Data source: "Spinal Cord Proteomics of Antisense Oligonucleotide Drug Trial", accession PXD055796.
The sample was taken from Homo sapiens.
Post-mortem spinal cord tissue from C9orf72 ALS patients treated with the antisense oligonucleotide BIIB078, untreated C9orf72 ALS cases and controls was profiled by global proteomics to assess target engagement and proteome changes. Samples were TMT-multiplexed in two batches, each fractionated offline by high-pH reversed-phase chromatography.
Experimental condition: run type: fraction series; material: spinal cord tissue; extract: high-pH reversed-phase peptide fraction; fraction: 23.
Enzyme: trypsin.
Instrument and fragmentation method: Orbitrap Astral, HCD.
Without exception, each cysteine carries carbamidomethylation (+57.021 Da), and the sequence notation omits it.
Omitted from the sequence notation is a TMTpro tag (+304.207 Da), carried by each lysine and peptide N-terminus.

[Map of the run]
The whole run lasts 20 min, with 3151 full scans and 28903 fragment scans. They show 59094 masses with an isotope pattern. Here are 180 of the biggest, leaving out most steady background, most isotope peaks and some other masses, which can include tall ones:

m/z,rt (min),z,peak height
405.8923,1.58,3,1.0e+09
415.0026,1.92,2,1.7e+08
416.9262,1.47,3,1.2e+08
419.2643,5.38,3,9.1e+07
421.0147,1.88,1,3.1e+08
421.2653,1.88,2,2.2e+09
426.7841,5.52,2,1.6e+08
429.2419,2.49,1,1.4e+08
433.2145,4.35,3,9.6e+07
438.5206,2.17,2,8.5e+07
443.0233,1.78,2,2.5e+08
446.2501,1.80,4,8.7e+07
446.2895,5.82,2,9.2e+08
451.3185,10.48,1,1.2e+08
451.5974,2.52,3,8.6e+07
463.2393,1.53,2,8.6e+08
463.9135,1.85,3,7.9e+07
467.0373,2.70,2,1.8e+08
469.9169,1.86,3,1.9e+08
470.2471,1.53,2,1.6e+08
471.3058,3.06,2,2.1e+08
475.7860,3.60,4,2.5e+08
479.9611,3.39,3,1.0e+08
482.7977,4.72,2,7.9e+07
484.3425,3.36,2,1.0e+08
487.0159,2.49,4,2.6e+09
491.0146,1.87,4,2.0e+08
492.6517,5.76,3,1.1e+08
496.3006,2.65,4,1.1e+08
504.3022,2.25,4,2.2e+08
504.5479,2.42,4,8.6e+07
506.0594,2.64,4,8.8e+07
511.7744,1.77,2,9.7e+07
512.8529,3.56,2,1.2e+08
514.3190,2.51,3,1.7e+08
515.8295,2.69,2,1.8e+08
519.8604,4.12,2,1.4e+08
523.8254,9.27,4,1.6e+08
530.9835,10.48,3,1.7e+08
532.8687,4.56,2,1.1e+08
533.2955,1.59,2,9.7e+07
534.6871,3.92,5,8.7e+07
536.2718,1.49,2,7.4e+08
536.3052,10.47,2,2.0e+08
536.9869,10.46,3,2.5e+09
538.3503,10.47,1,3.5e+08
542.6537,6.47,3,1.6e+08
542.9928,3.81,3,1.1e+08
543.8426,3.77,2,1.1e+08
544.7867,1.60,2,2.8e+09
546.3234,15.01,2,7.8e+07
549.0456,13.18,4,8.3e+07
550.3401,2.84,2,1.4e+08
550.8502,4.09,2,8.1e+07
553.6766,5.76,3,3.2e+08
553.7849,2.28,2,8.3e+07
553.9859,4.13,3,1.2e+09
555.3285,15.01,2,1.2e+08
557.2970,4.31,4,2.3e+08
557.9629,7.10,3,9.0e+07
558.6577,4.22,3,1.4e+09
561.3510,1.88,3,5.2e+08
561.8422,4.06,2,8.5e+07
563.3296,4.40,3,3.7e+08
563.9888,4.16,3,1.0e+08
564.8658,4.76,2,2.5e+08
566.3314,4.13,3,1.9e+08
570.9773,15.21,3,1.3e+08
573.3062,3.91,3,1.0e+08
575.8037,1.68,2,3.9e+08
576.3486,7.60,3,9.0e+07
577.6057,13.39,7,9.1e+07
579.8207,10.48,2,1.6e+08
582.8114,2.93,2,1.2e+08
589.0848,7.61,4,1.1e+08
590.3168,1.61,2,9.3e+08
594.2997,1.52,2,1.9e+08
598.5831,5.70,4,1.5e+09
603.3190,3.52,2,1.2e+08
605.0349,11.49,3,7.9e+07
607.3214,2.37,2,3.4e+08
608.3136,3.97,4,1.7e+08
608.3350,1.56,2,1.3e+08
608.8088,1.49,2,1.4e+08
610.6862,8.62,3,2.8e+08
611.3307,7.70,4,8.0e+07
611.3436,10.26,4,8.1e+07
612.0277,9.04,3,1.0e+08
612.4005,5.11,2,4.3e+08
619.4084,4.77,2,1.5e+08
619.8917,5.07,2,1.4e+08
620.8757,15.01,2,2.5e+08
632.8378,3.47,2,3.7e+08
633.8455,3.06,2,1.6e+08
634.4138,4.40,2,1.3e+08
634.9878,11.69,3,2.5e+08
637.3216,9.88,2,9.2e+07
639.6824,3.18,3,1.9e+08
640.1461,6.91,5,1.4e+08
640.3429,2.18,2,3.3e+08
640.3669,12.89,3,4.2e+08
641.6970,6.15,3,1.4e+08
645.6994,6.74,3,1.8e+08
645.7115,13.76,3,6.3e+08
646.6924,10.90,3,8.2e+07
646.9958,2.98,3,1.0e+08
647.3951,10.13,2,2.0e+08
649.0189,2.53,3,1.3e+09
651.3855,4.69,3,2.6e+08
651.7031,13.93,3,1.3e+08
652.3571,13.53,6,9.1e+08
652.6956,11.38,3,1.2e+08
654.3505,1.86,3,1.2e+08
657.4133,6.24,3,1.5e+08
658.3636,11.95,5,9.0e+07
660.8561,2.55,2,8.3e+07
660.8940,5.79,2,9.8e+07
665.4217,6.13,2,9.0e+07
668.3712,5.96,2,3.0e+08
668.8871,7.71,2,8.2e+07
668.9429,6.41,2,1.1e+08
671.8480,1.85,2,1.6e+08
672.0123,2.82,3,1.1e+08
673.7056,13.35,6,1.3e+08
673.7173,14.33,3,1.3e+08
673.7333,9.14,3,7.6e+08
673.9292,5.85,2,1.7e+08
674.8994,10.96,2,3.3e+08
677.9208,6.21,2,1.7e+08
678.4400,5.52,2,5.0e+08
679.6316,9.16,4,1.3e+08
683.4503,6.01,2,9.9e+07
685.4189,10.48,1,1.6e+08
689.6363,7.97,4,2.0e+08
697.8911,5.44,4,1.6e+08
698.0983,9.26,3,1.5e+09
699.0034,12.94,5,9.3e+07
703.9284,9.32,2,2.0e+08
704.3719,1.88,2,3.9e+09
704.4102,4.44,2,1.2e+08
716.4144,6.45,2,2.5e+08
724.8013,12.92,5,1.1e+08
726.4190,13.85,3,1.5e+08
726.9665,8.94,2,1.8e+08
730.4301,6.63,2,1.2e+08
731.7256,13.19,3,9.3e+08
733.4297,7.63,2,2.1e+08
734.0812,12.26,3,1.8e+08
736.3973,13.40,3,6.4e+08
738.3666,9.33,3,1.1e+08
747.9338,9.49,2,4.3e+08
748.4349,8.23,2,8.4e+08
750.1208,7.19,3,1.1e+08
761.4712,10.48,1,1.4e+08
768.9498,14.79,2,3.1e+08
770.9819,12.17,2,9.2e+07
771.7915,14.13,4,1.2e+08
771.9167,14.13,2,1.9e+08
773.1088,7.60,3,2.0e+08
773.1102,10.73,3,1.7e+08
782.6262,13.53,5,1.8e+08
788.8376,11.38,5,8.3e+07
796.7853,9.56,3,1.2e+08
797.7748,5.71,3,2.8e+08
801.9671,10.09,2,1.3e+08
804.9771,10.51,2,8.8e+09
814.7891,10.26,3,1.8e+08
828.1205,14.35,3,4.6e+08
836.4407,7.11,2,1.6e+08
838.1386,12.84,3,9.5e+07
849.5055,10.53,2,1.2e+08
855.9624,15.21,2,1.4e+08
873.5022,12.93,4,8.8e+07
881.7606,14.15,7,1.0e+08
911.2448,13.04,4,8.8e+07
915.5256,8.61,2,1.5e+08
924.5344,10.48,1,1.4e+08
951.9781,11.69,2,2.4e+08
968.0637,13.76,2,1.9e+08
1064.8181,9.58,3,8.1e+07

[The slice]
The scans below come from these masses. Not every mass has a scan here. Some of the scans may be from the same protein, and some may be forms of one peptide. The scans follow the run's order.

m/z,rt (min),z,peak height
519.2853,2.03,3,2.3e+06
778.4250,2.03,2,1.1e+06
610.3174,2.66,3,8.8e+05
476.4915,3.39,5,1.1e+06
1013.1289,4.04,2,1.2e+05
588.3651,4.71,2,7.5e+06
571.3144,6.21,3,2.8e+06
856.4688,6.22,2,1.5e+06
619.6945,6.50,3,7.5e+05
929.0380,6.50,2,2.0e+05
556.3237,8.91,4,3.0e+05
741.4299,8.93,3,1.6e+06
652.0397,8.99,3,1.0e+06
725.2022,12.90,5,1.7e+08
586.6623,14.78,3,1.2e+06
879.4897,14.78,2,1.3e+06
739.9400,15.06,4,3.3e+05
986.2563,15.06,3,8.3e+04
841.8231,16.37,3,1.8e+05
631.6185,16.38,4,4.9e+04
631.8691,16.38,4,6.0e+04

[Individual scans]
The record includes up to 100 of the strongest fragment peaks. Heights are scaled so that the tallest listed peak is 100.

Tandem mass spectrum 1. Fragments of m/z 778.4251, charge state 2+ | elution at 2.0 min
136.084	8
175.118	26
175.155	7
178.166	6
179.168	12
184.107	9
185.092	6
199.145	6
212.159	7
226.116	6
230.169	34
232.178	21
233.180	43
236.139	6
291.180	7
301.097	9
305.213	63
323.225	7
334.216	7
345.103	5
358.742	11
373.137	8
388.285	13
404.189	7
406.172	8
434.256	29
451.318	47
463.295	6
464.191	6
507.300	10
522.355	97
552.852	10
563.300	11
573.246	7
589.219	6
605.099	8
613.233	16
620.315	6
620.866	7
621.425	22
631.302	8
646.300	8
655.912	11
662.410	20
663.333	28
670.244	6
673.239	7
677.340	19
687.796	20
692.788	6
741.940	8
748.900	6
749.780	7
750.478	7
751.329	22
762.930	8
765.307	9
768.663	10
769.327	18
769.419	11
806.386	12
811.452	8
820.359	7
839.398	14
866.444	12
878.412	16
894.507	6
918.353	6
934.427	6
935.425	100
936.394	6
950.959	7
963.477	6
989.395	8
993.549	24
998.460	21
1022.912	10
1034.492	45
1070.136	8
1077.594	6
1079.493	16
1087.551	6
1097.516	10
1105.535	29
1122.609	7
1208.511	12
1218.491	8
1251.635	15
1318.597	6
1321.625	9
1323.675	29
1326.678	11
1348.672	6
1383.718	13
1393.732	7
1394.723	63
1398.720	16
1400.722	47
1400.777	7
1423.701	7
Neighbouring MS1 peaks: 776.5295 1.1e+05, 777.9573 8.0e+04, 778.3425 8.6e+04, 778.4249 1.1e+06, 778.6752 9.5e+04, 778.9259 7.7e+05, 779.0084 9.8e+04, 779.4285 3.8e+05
Sequences that fit:
  EEGGEEVAK 0.99
From: Band 4.1-like protein 3 (EPB41L3, Q9Y2J2)
Fragment annotation: 305.21 = cleaved tag | 373.14 = int EGGE | 434.26 = b1+ | 451.32 = y1+ | 522.36 = y2+ | 563.30 = b2+ | 620.32 = b3+ | 621.43 = y3+ | 677.34 = b4+ | 750.48 = y4+ | 769.42 = precursor-H2O++ | 806.39 = b5+ | 935.43 = b6+ | 993.55 = y7+ | 1034.49 = b7+ | 1105.54 = b8+ | 1122.61 = y8+

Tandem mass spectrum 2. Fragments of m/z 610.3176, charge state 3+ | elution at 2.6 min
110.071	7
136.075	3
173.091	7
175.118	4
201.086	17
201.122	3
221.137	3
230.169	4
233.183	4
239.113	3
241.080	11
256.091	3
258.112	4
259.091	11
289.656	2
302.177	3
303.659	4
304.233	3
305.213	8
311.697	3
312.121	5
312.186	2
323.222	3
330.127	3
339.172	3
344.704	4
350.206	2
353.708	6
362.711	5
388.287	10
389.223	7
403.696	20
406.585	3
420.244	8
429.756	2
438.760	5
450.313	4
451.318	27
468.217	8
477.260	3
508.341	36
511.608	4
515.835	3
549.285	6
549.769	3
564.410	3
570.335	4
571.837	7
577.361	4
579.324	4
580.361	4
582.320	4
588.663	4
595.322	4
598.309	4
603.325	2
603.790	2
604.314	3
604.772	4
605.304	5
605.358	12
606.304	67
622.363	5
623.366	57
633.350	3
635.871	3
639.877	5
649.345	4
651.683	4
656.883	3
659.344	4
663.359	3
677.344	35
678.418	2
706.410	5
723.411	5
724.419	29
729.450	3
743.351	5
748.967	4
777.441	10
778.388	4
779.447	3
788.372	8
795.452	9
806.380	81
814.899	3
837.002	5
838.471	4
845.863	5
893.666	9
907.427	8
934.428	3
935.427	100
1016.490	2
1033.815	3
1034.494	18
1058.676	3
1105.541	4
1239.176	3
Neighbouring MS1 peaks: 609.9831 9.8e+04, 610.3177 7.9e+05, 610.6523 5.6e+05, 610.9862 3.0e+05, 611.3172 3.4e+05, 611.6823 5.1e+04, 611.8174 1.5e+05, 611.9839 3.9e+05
Sequences that fit:
  DGEAEEVATN[+0.9840]GK 0.99
From: Protein-arginine deiminase type-2 (PADI2, Q9Y2J8)
Fragment annotation: 173.09 = int AT | 201.09 = int EA | 241.08 = int EE-H2O | 259.09 = int EE | 305.21 = cleaved tag | 312.12 = int EAE-H2O | 312.19 = y3++ | 330.13 = int EAE | 353.71 = y4-H2O++ | 362.71 = y4++ | 389.22 = y5-H2O++ | 420.24 = b1+ | 438.76 = y6-H2O++ | 451.32 = y1+ | 477.26 = b2+ | 508.34 = y2+ | 603.33 = y9-H2O++ | 604.31 = precursor-H2O+++ | 605.36 = y3-H2O+ | 606.30 = b3+ | 623.37 = y3+ | 649.35 = a4+ | 677.34 = b4+ | 706.41 = y4-H2O+ | 724.42 = y4+ | 777.44 = y5-H2O+ | 778.39 = a5+ | 788.37 = b5-H2O+ | 795.45 = y5+ | 806.38 = b5+ | 907.43 = a6+ | 935.43 = b6+ | 1016.49 = b7-H2O+ | 1034.49 = b7+ | 1105.54 = b8+

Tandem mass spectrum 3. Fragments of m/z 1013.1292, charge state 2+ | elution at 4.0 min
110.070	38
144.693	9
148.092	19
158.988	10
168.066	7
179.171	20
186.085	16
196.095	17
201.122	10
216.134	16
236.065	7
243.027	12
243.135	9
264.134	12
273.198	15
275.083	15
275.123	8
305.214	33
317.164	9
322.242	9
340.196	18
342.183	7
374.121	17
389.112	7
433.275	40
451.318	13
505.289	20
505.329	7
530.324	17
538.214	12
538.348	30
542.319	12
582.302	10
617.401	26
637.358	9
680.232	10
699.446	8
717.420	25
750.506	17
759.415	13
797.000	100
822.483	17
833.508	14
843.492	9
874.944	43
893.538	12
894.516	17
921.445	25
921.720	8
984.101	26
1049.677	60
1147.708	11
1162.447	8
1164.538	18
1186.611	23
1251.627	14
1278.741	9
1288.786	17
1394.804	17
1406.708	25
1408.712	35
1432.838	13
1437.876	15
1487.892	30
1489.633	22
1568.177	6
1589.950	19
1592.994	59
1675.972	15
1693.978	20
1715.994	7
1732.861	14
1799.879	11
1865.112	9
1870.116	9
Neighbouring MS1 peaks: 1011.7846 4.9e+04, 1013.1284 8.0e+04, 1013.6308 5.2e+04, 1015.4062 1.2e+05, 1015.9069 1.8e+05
Sequences that fit:
  QPSKPEIVSK 0.95
From: CD166 antigen (ALCAM, Q13740)
Fragment annotation: 305.21 = cleaved tag | 433.28 = b1+ | 451.32 = y1+ | 530.32 = b2+ | 538.35 = y2+ | 750.51 = y4+ | 797.00 = y9++ | 843.49 = int PSKPE | 1049.68 = b4+ | 1487.89 = b8+ | 1592.99 = y9+

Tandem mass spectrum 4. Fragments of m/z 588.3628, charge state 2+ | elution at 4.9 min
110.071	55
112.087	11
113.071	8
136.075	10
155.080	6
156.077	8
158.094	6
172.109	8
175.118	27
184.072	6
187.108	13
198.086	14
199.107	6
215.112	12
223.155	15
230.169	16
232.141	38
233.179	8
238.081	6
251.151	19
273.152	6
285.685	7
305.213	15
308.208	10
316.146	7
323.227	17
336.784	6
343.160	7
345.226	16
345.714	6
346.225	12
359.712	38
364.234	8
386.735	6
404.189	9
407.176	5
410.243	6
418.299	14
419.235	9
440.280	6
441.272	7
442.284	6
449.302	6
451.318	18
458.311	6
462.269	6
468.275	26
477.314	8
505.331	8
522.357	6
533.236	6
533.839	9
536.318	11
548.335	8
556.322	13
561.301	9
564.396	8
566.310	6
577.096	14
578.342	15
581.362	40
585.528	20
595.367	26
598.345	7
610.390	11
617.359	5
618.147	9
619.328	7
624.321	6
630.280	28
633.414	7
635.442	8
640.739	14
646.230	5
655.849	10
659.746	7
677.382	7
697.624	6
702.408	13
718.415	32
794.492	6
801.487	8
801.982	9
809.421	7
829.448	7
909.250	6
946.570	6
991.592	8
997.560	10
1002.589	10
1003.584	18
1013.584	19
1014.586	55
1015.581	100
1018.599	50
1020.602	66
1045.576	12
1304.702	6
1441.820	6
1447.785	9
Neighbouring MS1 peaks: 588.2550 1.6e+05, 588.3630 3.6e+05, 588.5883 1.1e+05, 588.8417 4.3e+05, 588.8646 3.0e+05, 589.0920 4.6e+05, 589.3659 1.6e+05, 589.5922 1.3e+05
Sequences that fit:
  YIHILGR 0.99
From: Protein-arginine deiminase type-2 (PADI2, Q9Y2J8)
Fragment annotation: 110.07 = immonium H | 112.09 = immonium R-NH3 | 136.08 = immonium Y | 158.09 = y1-NH3+ | 175.12 = y1+ | 215.11 = y2-NH3+ | 232.14 = y2+ | 305.21 = cleaved tag | 345.23 = y3+ | 364.23 = int IHI | 440.28 = a1+ | 458.31 = y4+ | 468.28 = b1+ | 578.34 = y5-NH3+ | 581.36 = b2+ | 595.37 = y5+ | 718.42 = b3+

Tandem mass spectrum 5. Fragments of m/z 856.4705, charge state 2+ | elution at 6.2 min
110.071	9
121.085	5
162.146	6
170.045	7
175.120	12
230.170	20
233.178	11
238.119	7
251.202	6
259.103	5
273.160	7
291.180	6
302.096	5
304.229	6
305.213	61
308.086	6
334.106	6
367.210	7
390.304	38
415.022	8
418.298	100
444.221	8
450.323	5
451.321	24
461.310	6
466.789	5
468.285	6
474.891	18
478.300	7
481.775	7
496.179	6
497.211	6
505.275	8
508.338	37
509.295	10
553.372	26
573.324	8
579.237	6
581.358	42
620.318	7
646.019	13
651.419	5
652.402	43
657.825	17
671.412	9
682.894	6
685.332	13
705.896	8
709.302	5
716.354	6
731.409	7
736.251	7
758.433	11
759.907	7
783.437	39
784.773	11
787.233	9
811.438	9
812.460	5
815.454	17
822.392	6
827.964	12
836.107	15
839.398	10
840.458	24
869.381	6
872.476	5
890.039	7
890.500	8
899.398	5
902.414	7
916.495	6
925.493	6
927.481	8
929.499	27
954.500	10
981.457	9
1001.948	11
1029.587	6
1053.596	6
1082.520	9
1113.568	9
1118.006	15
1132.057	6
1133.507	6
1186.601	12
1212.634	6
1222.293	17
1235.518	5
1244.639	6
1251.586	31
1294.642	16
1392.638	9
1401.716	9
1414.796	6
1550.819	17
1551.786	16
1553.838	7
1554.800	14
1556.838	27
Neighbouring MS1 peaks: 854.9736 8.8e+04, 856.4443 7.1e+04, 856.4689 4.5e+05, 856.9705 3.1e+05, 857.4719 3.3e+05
Sequences that fit:
  IYAMGGGSYGK 0.99
From: Gigaxonin (GAN, Q9H2C0)
Fragment annotation: 259.10 = int GGGS | 305.21 = cleaved tag | 390.30 = a1+ | 418.30 = b1+ | 451.32 = y1+ | 508.34 = y2+ | 553.37 = a2+ | 581.36 = b2+ | 652.40 = b3+ | 671.41 = y3+ | 758.43 = y4+ | 783.44 = b4+ | 812.46 = a5+ | 815.45 = y5+ | 840.46 = b5+ | 872.48 = y6+ | 929.50 = y7+ | 954.50 = b7+ | 1113.57 = y9-H2O+ | 1186.60 = b9-H2O+ | 1294.64 = y10+

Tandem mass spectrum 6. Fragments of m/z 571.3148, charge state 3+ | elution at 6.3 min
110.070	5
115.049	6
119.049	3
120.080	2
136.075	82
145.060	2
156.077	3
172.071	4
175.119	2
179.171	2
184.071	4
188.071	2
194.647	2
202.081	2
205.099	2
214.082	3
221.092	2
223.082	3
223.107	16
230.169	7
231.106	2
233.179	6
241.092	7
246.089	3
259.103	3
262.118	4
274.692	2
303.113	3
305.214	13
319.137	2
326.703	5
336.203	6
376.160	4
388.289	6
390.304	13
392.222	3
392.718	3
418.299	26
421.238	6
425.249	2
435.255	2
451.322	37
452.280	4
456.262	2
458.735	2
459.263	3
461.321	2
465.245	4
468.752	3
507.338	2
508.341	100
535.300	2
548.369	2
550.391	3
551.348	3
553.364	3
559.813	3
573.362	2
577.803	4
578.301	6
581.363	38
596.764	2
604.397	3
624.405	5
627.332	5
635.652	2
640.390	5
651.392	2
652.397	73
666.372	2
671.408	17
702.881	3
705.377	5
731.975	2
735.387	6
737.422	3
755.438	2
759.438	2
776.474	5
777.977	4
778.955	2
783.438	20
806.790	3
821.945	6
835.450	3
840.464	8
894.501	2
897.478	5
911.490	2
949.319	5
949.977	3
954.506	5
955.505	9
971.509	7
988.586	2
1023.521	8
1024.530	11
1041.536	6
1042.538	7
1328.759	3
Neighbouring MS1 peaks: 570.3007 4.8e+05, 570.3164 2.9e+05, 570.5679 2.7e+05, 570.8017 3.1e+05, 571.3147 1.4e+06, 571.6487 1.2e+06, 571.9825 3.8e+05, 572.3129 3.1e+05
Same neutral mass as scan 5, at another charge and at about the same time. Shared peaks include scan 5's b2+, b3+, b4+, b5+, b7+, y1+, y2+ and y3+.
Sequences that fit:
  IYAMGGGSYGK 0.99
From: Gigaxonin (GAN, Q9H2C0)
Fragment annotation: 115.05 = int GG | 136.08 = immonium Y | 145.06 = int GS | 172.07 = int GGG | 184.07 = int GGS-H2O | 202.08 = int GGS | 221.09 = int YG | 246.09 = int MGG | 259.10 = int GGGS | 303.11 = int MGGG | 305.21 = cleaved tag | 336.20 = y3++ | 390.30 = a1+ | 418.30 = b1+ | 451.32 = y1+ | 508.34 = y2+ | 553.36 = a2+ | 581.36 = b2+ | 624.41 = a3+ | 652.40 = b3+ | 671.41 = y3+ | 783.44 = b4+ | 840.46 = b5+ | 897.48 = b6+ | 911.49 = y7-H2O+ | 954.51 = b7+ | 1023.52 = b8-H2O+ | 1041.54 = b8+ | 1042.54 = y8-H2O+

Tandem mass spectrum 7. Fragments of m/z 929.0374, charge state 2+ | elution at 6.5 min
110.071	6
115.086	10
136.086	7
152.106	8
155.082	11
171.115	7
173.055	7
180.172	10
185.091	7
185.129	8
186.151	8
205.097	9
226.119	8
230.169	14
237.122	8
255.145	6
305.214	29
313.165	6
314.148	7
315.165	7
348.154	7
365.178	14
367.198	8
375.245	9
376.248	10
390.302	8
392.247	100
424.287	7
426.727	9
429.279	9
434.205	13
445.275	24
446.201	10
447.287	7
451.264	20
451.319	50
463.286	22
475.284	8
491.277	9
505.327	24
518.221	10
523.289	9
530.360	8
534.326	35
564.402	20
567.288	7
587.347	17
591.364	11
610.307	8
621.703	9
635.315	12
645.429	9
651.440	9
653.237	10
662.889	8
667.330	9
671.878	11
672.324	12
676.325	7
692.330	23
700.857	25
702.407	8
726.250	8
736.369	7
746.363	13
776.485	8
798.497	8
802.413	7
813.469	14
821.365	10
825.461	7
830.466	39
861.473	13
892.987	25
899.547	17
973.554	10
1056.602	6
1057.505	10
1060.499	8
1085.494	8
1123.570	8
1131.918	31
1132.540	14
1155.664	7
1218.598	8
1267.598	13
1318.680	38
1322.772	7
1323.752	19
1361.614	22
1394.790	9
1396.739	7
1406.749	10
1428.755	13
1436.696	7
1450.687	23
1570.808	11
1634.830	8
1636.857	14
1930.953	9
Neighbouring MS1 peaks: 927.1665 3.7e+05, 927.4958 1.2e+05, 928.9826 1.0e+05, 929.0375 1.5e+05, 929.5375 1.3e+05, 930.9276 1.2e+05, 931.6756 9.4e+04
Sequences that fit:
  SAAPAGAQTFSLK 0.99
From: Protein-arginine deiminase type-2 (PADI2, Q9Y2J8)
Fragment annotation: 226.12 = int PAG | 305.21 = cleaved tag | 392.25 = b1+ | 445.28 = b2-H2O+ | 451.32 = y1+ | 463.29 = b2+ | 564.40 = y2+ | 651.44 = y3+ | 702.41 = b5+ | 798.50 = y4+ | 830.47 = b7+ | 899.55 = y5+ | 1155.66 = y8+ | 1323.75 = y10+ | 1394.79 = y11+ | 1406.75 = b12+

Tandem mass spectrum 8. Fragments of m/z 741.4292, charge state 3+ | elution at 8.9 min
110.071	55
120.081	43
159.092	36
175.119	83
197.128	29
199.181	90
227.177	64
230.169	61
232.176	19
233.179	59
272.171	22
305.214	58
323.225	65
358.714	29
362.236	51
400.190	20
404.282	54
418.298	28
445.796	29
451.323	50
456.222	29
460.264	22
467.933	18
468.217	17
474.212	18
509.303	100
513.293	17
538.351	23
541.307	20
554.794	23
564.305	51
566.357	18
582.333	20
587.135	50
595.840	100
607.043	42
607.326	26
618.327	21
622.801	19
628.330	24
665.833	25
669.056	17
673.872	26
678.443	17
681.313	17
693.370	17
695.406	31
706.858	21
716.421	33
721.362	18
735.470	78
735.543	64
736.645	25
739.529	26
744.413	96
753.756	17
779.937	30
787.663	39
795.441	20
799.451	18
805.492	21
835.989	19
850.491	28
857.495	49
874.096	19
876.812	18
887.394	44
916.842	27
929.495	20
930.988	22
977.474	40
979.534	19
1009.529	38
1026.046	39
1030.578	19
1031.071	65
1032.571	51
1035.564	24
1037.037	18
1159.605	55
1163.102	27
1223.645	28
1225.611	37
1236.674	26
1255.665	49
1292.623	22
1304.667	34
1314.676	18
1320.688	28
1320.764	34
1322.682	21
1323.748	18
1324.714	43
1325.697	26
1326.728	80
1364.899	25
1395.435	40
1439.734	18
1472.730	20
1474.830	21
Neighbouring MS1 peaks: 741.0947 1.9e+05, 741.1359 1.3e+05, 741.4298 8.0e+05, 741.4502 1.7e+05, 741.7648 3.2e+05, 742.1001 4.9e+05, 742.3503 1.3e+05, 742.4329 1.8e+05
Sequences that fit:
  GFPVVLDSPRDGNLK 0.99
From: Protein-arginine deiminase type-2 (PADI2, Q9Y2J8)
Fragment annotation: 120.08 = immonium F | 305.21 = cleaved tag | 362.24 = b1+ | 451.32 = y1+ | 509.30 = b2+ | 595.84 = y8++ | 678.44 = y3+ | 735.47 = y4+ | 744.41 = b11++ | 850.49 = y5+ | 857.50 = y13++

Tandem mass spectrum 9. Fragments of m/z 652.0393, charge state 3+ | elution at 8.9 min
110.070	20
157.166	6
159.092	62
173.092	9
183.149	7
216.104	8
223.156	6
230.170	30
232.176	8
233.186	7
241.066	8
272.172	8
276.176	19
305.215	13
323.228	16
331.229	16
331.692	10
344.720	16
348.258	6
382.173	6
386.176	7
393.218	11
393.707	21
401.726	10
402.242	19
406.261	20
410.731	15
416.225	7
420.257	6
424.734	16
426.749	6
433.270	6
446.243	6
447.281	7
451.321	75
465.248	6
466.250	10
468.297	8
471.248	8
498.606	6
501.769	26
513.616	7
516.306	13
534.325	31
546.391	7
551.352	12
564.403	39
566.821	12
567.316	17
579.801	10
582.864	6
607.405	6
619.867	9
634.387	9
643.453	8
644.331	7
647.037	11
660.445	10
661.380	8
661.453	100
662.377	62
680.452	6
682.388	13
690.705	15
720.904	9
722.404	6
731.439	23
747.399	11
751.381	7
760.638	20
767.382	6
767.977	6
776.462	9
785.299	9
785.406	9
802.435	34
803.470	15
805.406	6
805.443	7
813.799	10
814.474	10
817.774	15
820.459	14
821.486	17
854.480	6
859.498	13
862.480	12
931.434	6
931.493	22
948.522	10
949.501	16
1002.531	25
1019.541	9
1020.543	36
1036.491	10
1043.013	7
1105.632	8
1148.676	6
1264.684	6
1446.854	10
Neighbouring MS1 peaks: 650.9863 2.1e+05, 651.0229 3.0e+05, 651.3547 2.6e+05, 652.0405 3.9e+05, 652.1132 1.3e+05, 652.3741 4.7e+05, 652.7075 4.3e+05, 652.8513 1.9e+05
Sequences that fit:
  TQQWTAICPLK 0.99
From: Gigaxonin (GAN, Q9H2C0)
Fragment annotation: 159.09 = immonium W | 305.22 = cleaved tag | 331.23 = y3++ | 406.26 = b1+ | 451.32 = y1+ | 516.31 = b2-H2O+ | 534.33 = b2+ | 546.39 = y2-H2O+ | 564.40 = y2+ | 634.39 = a3+ | 661.45 = y3+ | 662.38 = b3+ | 803.47 = y4-H2O+ | 821.49 = y4+ | 931.49 = b5-H2O+ | 949.50 = b5+ | 1002.53 = b6-H2O+ | 1020.54 = b6+

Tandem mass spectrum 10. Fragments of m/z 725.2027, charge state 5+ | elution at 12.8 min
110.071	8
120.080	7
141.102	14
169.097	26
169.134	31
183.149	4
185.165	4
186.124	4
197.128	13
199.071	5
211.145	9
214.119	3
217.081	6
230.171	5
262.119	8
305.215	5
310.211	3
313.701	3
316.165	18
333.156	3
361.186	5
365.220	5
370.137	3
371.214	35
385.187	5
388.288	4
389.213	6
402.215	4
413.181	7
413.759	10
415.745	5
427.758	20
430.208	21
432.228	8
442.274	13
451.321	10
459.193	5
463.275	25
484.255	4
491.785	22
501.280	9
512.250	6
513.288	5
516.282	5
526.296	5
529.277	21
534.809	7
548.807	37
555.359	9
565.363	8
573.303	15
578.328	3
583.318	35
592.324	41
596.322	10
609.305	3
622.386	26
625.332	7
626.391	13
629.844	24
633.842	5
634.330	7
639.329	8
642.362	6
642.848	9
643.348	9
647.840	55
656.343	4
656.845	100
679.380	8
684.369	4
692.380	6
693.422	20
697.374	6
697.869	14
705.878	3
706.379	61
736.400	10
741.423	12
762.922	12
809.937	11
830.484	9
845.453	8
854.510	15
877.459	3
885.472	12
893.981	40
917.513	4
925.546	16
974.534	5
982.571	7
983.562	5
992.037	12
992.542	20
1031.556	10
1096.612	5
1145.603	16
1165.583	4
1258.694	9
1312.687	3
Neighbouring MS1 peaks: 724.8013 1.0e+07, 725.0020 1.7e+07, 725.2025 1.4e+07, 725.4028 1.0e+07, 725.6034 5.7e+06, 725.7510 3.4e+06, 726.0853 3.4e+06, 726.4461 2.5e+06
Sequences that fit: no confident match

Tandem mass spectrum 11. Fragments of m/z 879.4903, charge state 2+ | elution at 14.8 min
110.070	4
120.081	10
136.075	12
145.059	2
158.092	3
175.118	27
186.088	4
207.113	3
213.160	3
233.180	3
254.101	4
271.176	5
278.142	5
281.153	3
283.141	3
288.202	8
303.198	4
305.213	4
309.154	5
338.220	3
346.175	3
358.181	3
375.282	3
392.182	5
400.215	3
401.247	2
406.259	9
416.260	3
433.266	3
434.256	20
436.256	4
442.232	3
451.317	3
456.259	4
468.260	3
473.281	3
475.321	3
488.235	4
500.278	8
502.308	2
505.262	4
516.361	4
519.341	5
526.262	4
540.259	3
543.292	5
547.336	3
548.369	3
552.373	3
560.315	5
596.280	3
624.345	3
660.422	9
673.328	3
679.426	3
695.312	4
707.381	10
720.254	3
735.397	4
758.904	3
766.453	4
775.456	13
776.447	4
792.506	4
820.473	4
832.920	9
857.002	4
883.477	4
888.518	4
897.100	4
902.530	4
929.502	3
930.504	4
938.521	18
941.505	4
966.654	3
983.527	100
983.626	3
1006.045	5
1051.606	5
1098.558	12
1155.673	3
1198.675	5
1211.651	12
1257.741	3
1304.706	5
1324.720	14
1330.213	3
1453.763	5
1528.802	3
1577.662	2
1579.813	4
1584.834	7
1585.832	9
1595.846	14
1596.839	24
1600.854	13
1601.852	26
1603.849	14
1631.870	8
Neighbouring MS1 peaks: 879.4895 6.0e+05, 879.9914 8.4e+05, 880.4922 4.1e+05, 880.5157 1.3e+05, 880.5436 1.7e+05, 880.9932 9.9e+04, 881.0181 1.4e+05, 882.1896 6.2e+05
Sequences that fit:
  EILDYIFSGQIR 0.99
From: Gigaxonin (GAN, Q9H2C0)
Fragment annotation: 120.08 = immonium F | 136.08 = immonium Y | 145.06 = int SG | 158.09 = y1-NH3+ | 175.12 = y1+ | 186.09 = int GQ | 271.18 = y2-NH3+ | 288.20 = y2+ | 305.21 = cleaved tag | 392.18 = int LDY | 406.26 = a1+ | 416.26 = y3+ | 434.26 = b1+ | 456.26 = y4-NH3+ | 473.28 = y4+ | 505.26 = int ILDY | 519.34 = a2+ | 543.29 = y5-NH3+ | 547.34 = b2+ | 560.32 = y5+ | 660.42 = b3+ | 707.38 = y6+ | 775.46 = b4+ | 820.47 = y7+ | 938.52 = b5+ | 983.53 = y8+ | 1051.61 = b6+ | 1098.56 = y9+ | 1198.68 = b7+ | 1211.65 = y10+ | 1324.72 = y11+ | 1453.76 = b10-NH3+

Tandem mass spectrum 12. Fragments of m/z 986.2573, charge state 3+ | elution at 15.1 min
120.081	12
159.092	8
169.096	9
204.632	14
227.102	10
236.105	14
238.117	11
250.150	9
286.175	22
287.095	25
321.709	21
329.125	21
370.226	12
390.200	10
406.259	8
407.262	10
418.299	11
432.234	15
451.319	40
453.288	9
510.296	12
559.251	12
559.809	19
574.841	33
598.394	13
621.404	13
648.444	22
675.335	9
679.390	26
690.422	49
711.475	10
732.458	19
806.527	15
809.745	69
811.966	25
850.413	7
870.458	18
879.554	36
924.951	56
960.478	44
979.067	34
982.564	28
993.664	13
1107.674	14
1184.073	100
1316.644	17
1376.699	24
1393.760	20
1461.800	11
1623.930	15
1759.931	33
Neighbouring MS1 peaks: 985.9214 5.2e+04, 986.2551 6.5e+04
Sequences that fit:
  KELGLTEQDIIDLPALFK at M+1 0.90
From: Protein-arginine deiminase type-2 (PADI2, Q9Y2J8)
Fragment annotation: 120.08 = immonium F | 451.32 = y1+ | 598.39 = y2+ | 690.42 = b7++ | 711.48 = y3+ | 811.97 = b9++ | 879.55 = y5+ | 982.56 = b12++ | 1107.67 = y7+

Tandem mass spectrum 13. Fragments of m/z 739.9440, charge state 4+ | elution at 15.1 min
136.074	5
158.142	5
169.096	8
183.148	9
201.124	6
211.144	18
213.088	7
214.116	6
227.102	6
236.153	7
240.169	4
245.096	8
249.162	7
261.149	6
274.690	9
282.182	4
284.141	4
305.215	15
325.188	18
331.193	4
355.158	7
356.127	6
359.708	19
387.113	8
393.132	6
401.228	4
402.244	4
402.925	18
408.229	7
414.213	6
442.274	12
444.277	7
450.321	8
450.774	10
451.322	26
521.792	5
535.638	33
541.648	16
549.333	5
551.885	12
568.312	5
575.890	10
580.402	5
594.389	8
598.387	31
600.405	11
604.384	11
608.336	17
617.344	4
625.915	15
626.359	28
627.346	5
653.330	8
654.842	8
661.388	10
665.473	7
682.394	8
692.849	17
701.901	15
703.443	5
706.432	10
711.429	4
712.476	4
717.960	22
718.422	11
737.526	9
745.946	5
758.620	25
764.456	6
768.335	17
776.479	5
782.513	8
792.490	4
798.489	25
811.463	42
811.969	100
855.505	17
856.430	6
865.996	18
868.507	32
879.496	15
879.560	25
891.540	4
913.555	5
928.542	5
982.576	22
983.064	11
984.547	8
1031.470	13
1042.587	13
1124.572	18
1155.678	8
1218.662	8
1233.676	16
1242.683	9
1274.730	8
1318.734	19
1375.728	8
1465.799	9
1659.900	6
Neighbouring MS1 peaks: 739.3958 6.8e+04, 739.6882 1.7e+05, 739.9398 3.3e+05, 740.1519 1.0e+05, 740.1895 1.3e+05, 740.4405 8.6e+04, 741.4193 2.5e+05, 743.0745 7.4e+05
Sequences that fit:
  KELGLTEQDIIDLPALFK at M+1 0.90
From: Protein-arginine deiminase type-2 (PADI2, Q9Y2J8)
Fragment annotation: 282.18 = int LPA | 305.22 = cleaved tag | 451.32 = y1+ | 598.39 = y2+ | 737.53 = b1+ | 745.95 = b8-NH3++ | 782.51 = y4+ | 811.97 = b9++ | 868.51 = b10++ | 879.56 = y5+ | 982.58 = b12++

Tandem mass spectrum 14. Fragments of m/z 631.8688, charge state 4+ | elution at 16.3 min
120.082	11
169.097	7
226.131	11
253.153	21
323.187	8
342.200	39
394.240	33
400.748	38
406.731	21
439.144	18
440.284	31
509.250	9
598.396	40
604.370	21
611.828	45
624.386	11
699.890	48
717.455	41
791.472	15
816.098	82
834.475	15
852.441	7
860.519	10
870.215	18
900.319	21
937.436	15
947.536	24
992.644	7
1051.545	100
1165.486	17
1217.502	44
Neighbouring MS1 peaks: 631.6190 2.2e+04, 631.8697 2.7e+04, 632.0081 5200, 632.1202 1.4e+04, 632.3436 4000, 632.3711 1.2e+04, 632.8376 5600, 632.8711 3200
Sequences that fit:
  ELGLTEQDIIDLPALFK at M+1 0.85
From: Protein-arginine deiminase type-2 (PADI2, Q9Y2J8)
Fragment annotation: 120.08 = immonium F | 440.28 = y5++ | 598.40 = y2+ | 604.37 = b3+ | 717.46 = b4+ | 947.54 = b6+ | 992.64 = y6+

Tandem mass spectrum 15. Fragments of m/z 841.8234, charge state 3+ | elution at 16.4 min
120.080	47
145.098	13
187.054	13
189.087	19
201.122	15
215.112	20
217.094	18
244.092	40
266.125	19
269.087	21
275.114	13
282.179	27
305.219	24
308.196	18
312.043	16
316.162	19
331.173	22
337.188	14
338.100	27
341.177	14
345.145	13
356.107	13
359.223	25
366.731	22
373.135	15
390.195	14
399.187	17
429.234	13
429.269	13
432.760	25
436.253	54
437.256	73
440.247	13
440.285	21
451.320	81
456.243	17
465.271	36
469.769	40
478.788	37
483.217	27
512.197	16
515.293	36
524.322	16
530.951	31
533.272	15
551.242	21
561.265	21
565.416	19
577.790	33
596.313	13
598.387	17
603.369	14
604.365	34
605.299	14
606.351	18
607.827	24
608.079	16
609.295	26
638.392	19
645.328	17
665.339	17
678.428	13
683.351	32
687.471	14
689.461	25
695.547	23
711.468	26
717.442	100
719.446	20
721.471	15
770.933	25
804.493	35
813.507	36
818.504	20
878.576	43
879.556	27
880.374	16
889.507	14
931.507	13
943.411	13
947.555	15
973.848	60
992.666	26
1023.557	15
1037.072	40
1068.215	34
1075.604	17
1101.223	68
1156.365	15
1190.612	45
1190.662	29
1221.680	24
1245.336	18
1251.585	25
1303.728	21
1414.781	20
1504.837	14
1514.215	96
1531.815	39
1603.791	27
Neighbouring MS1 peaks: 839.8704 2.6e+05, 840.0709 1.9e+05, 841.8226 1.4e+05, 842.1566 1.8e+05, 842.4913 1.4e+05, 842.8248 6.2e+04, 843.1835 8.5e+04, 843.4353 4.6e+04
Sequences that fit:
  ELGLTEQDIIDLPALFK 0.99
From: Protein-arginine deiminase type-2 (PADI2, Q9Y2J8)
Fragment annotation: 120.08 = immonium F | 282.18 = int LPA | 373.14 = int EQD | 440.29 = y5++ | 451.32 = y1+ | 598.39 = y2+ | 604.37 = b3+ | 711.47 = y3+ | 717.44 = b4+ | 818.50 = b5+ | 879.56 = y5+ | 947.56 = b6+ | 992.67 = y6+ | 1075.60 = b7+ | 1190.61 = b8+ | 1303.73 = b9+ | 1531.82 = b11+

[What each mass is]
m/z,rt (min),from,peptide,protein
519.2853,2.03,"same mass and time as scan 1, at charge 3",EEGGEEVAK,EPB41L3
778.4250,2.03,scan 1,EEGGEEVAK,EPB41L3
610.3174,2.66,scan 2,DGEAEEVATN[+0.9840]GK,PADI2
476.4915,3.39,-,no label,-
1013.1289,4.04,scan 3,QPSKPEIVSK,ALCAM
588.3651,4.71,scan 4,YIHILGR,PADI2
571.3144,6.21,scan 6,IYAMGGGSYGK,GAN
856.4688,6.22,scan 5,IYAMGGGSYGK,GAN
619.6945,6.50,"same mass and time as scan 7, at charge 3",SAAPAGAQTFSLK,PADI2
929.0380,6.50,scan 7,SAAPAGAQTFSLK,PADI2
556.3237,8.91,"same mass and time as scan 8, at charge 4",GFPVVLDSPRDGNLK,PADI2
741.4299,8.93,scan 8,GFPVVLDSPRDGNLK,PADI2
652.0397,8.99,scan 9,TQQWTAICPLK,GAN
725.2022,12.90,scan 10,no label,-
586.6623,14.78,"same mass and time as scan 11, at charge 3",EILDYIFSGQIR,GAN
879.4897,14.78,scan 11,EILDYIFSGQIR,GAN
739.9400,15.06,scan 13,KELGLTEQDIIDLPALFK at M+1,PADI2
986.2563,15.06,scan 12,KELGLTEQDIIDLPALFK at M+1,PADI2
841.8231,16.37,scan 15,ELGLTEQDIIDLPALFK,PADI2
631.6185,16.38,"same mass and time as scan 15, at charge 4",ELGLTEQDIIDLPALFK,PADI2
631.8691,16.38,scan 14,ELGLTEQDIIDLPALFK at M+1,PADI2

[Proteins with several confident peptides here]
- Scans 2, 4, 7, 8, 12, 13, 14 and 15: 6 peptides of Protein-arginine deiminase type-2 (PADI2, Q9Y2J8). These scans cover residues 31-43, 55-66, 226-232, 364-378 and 557-574 of its 665 residues.
- Scans 5, 6, 9 and 11: 3 peptides of Gigaxonin (GAN, Q9H2C0). These scans cover residues 85-96, 423-433 and 445-455 of its 597 residues.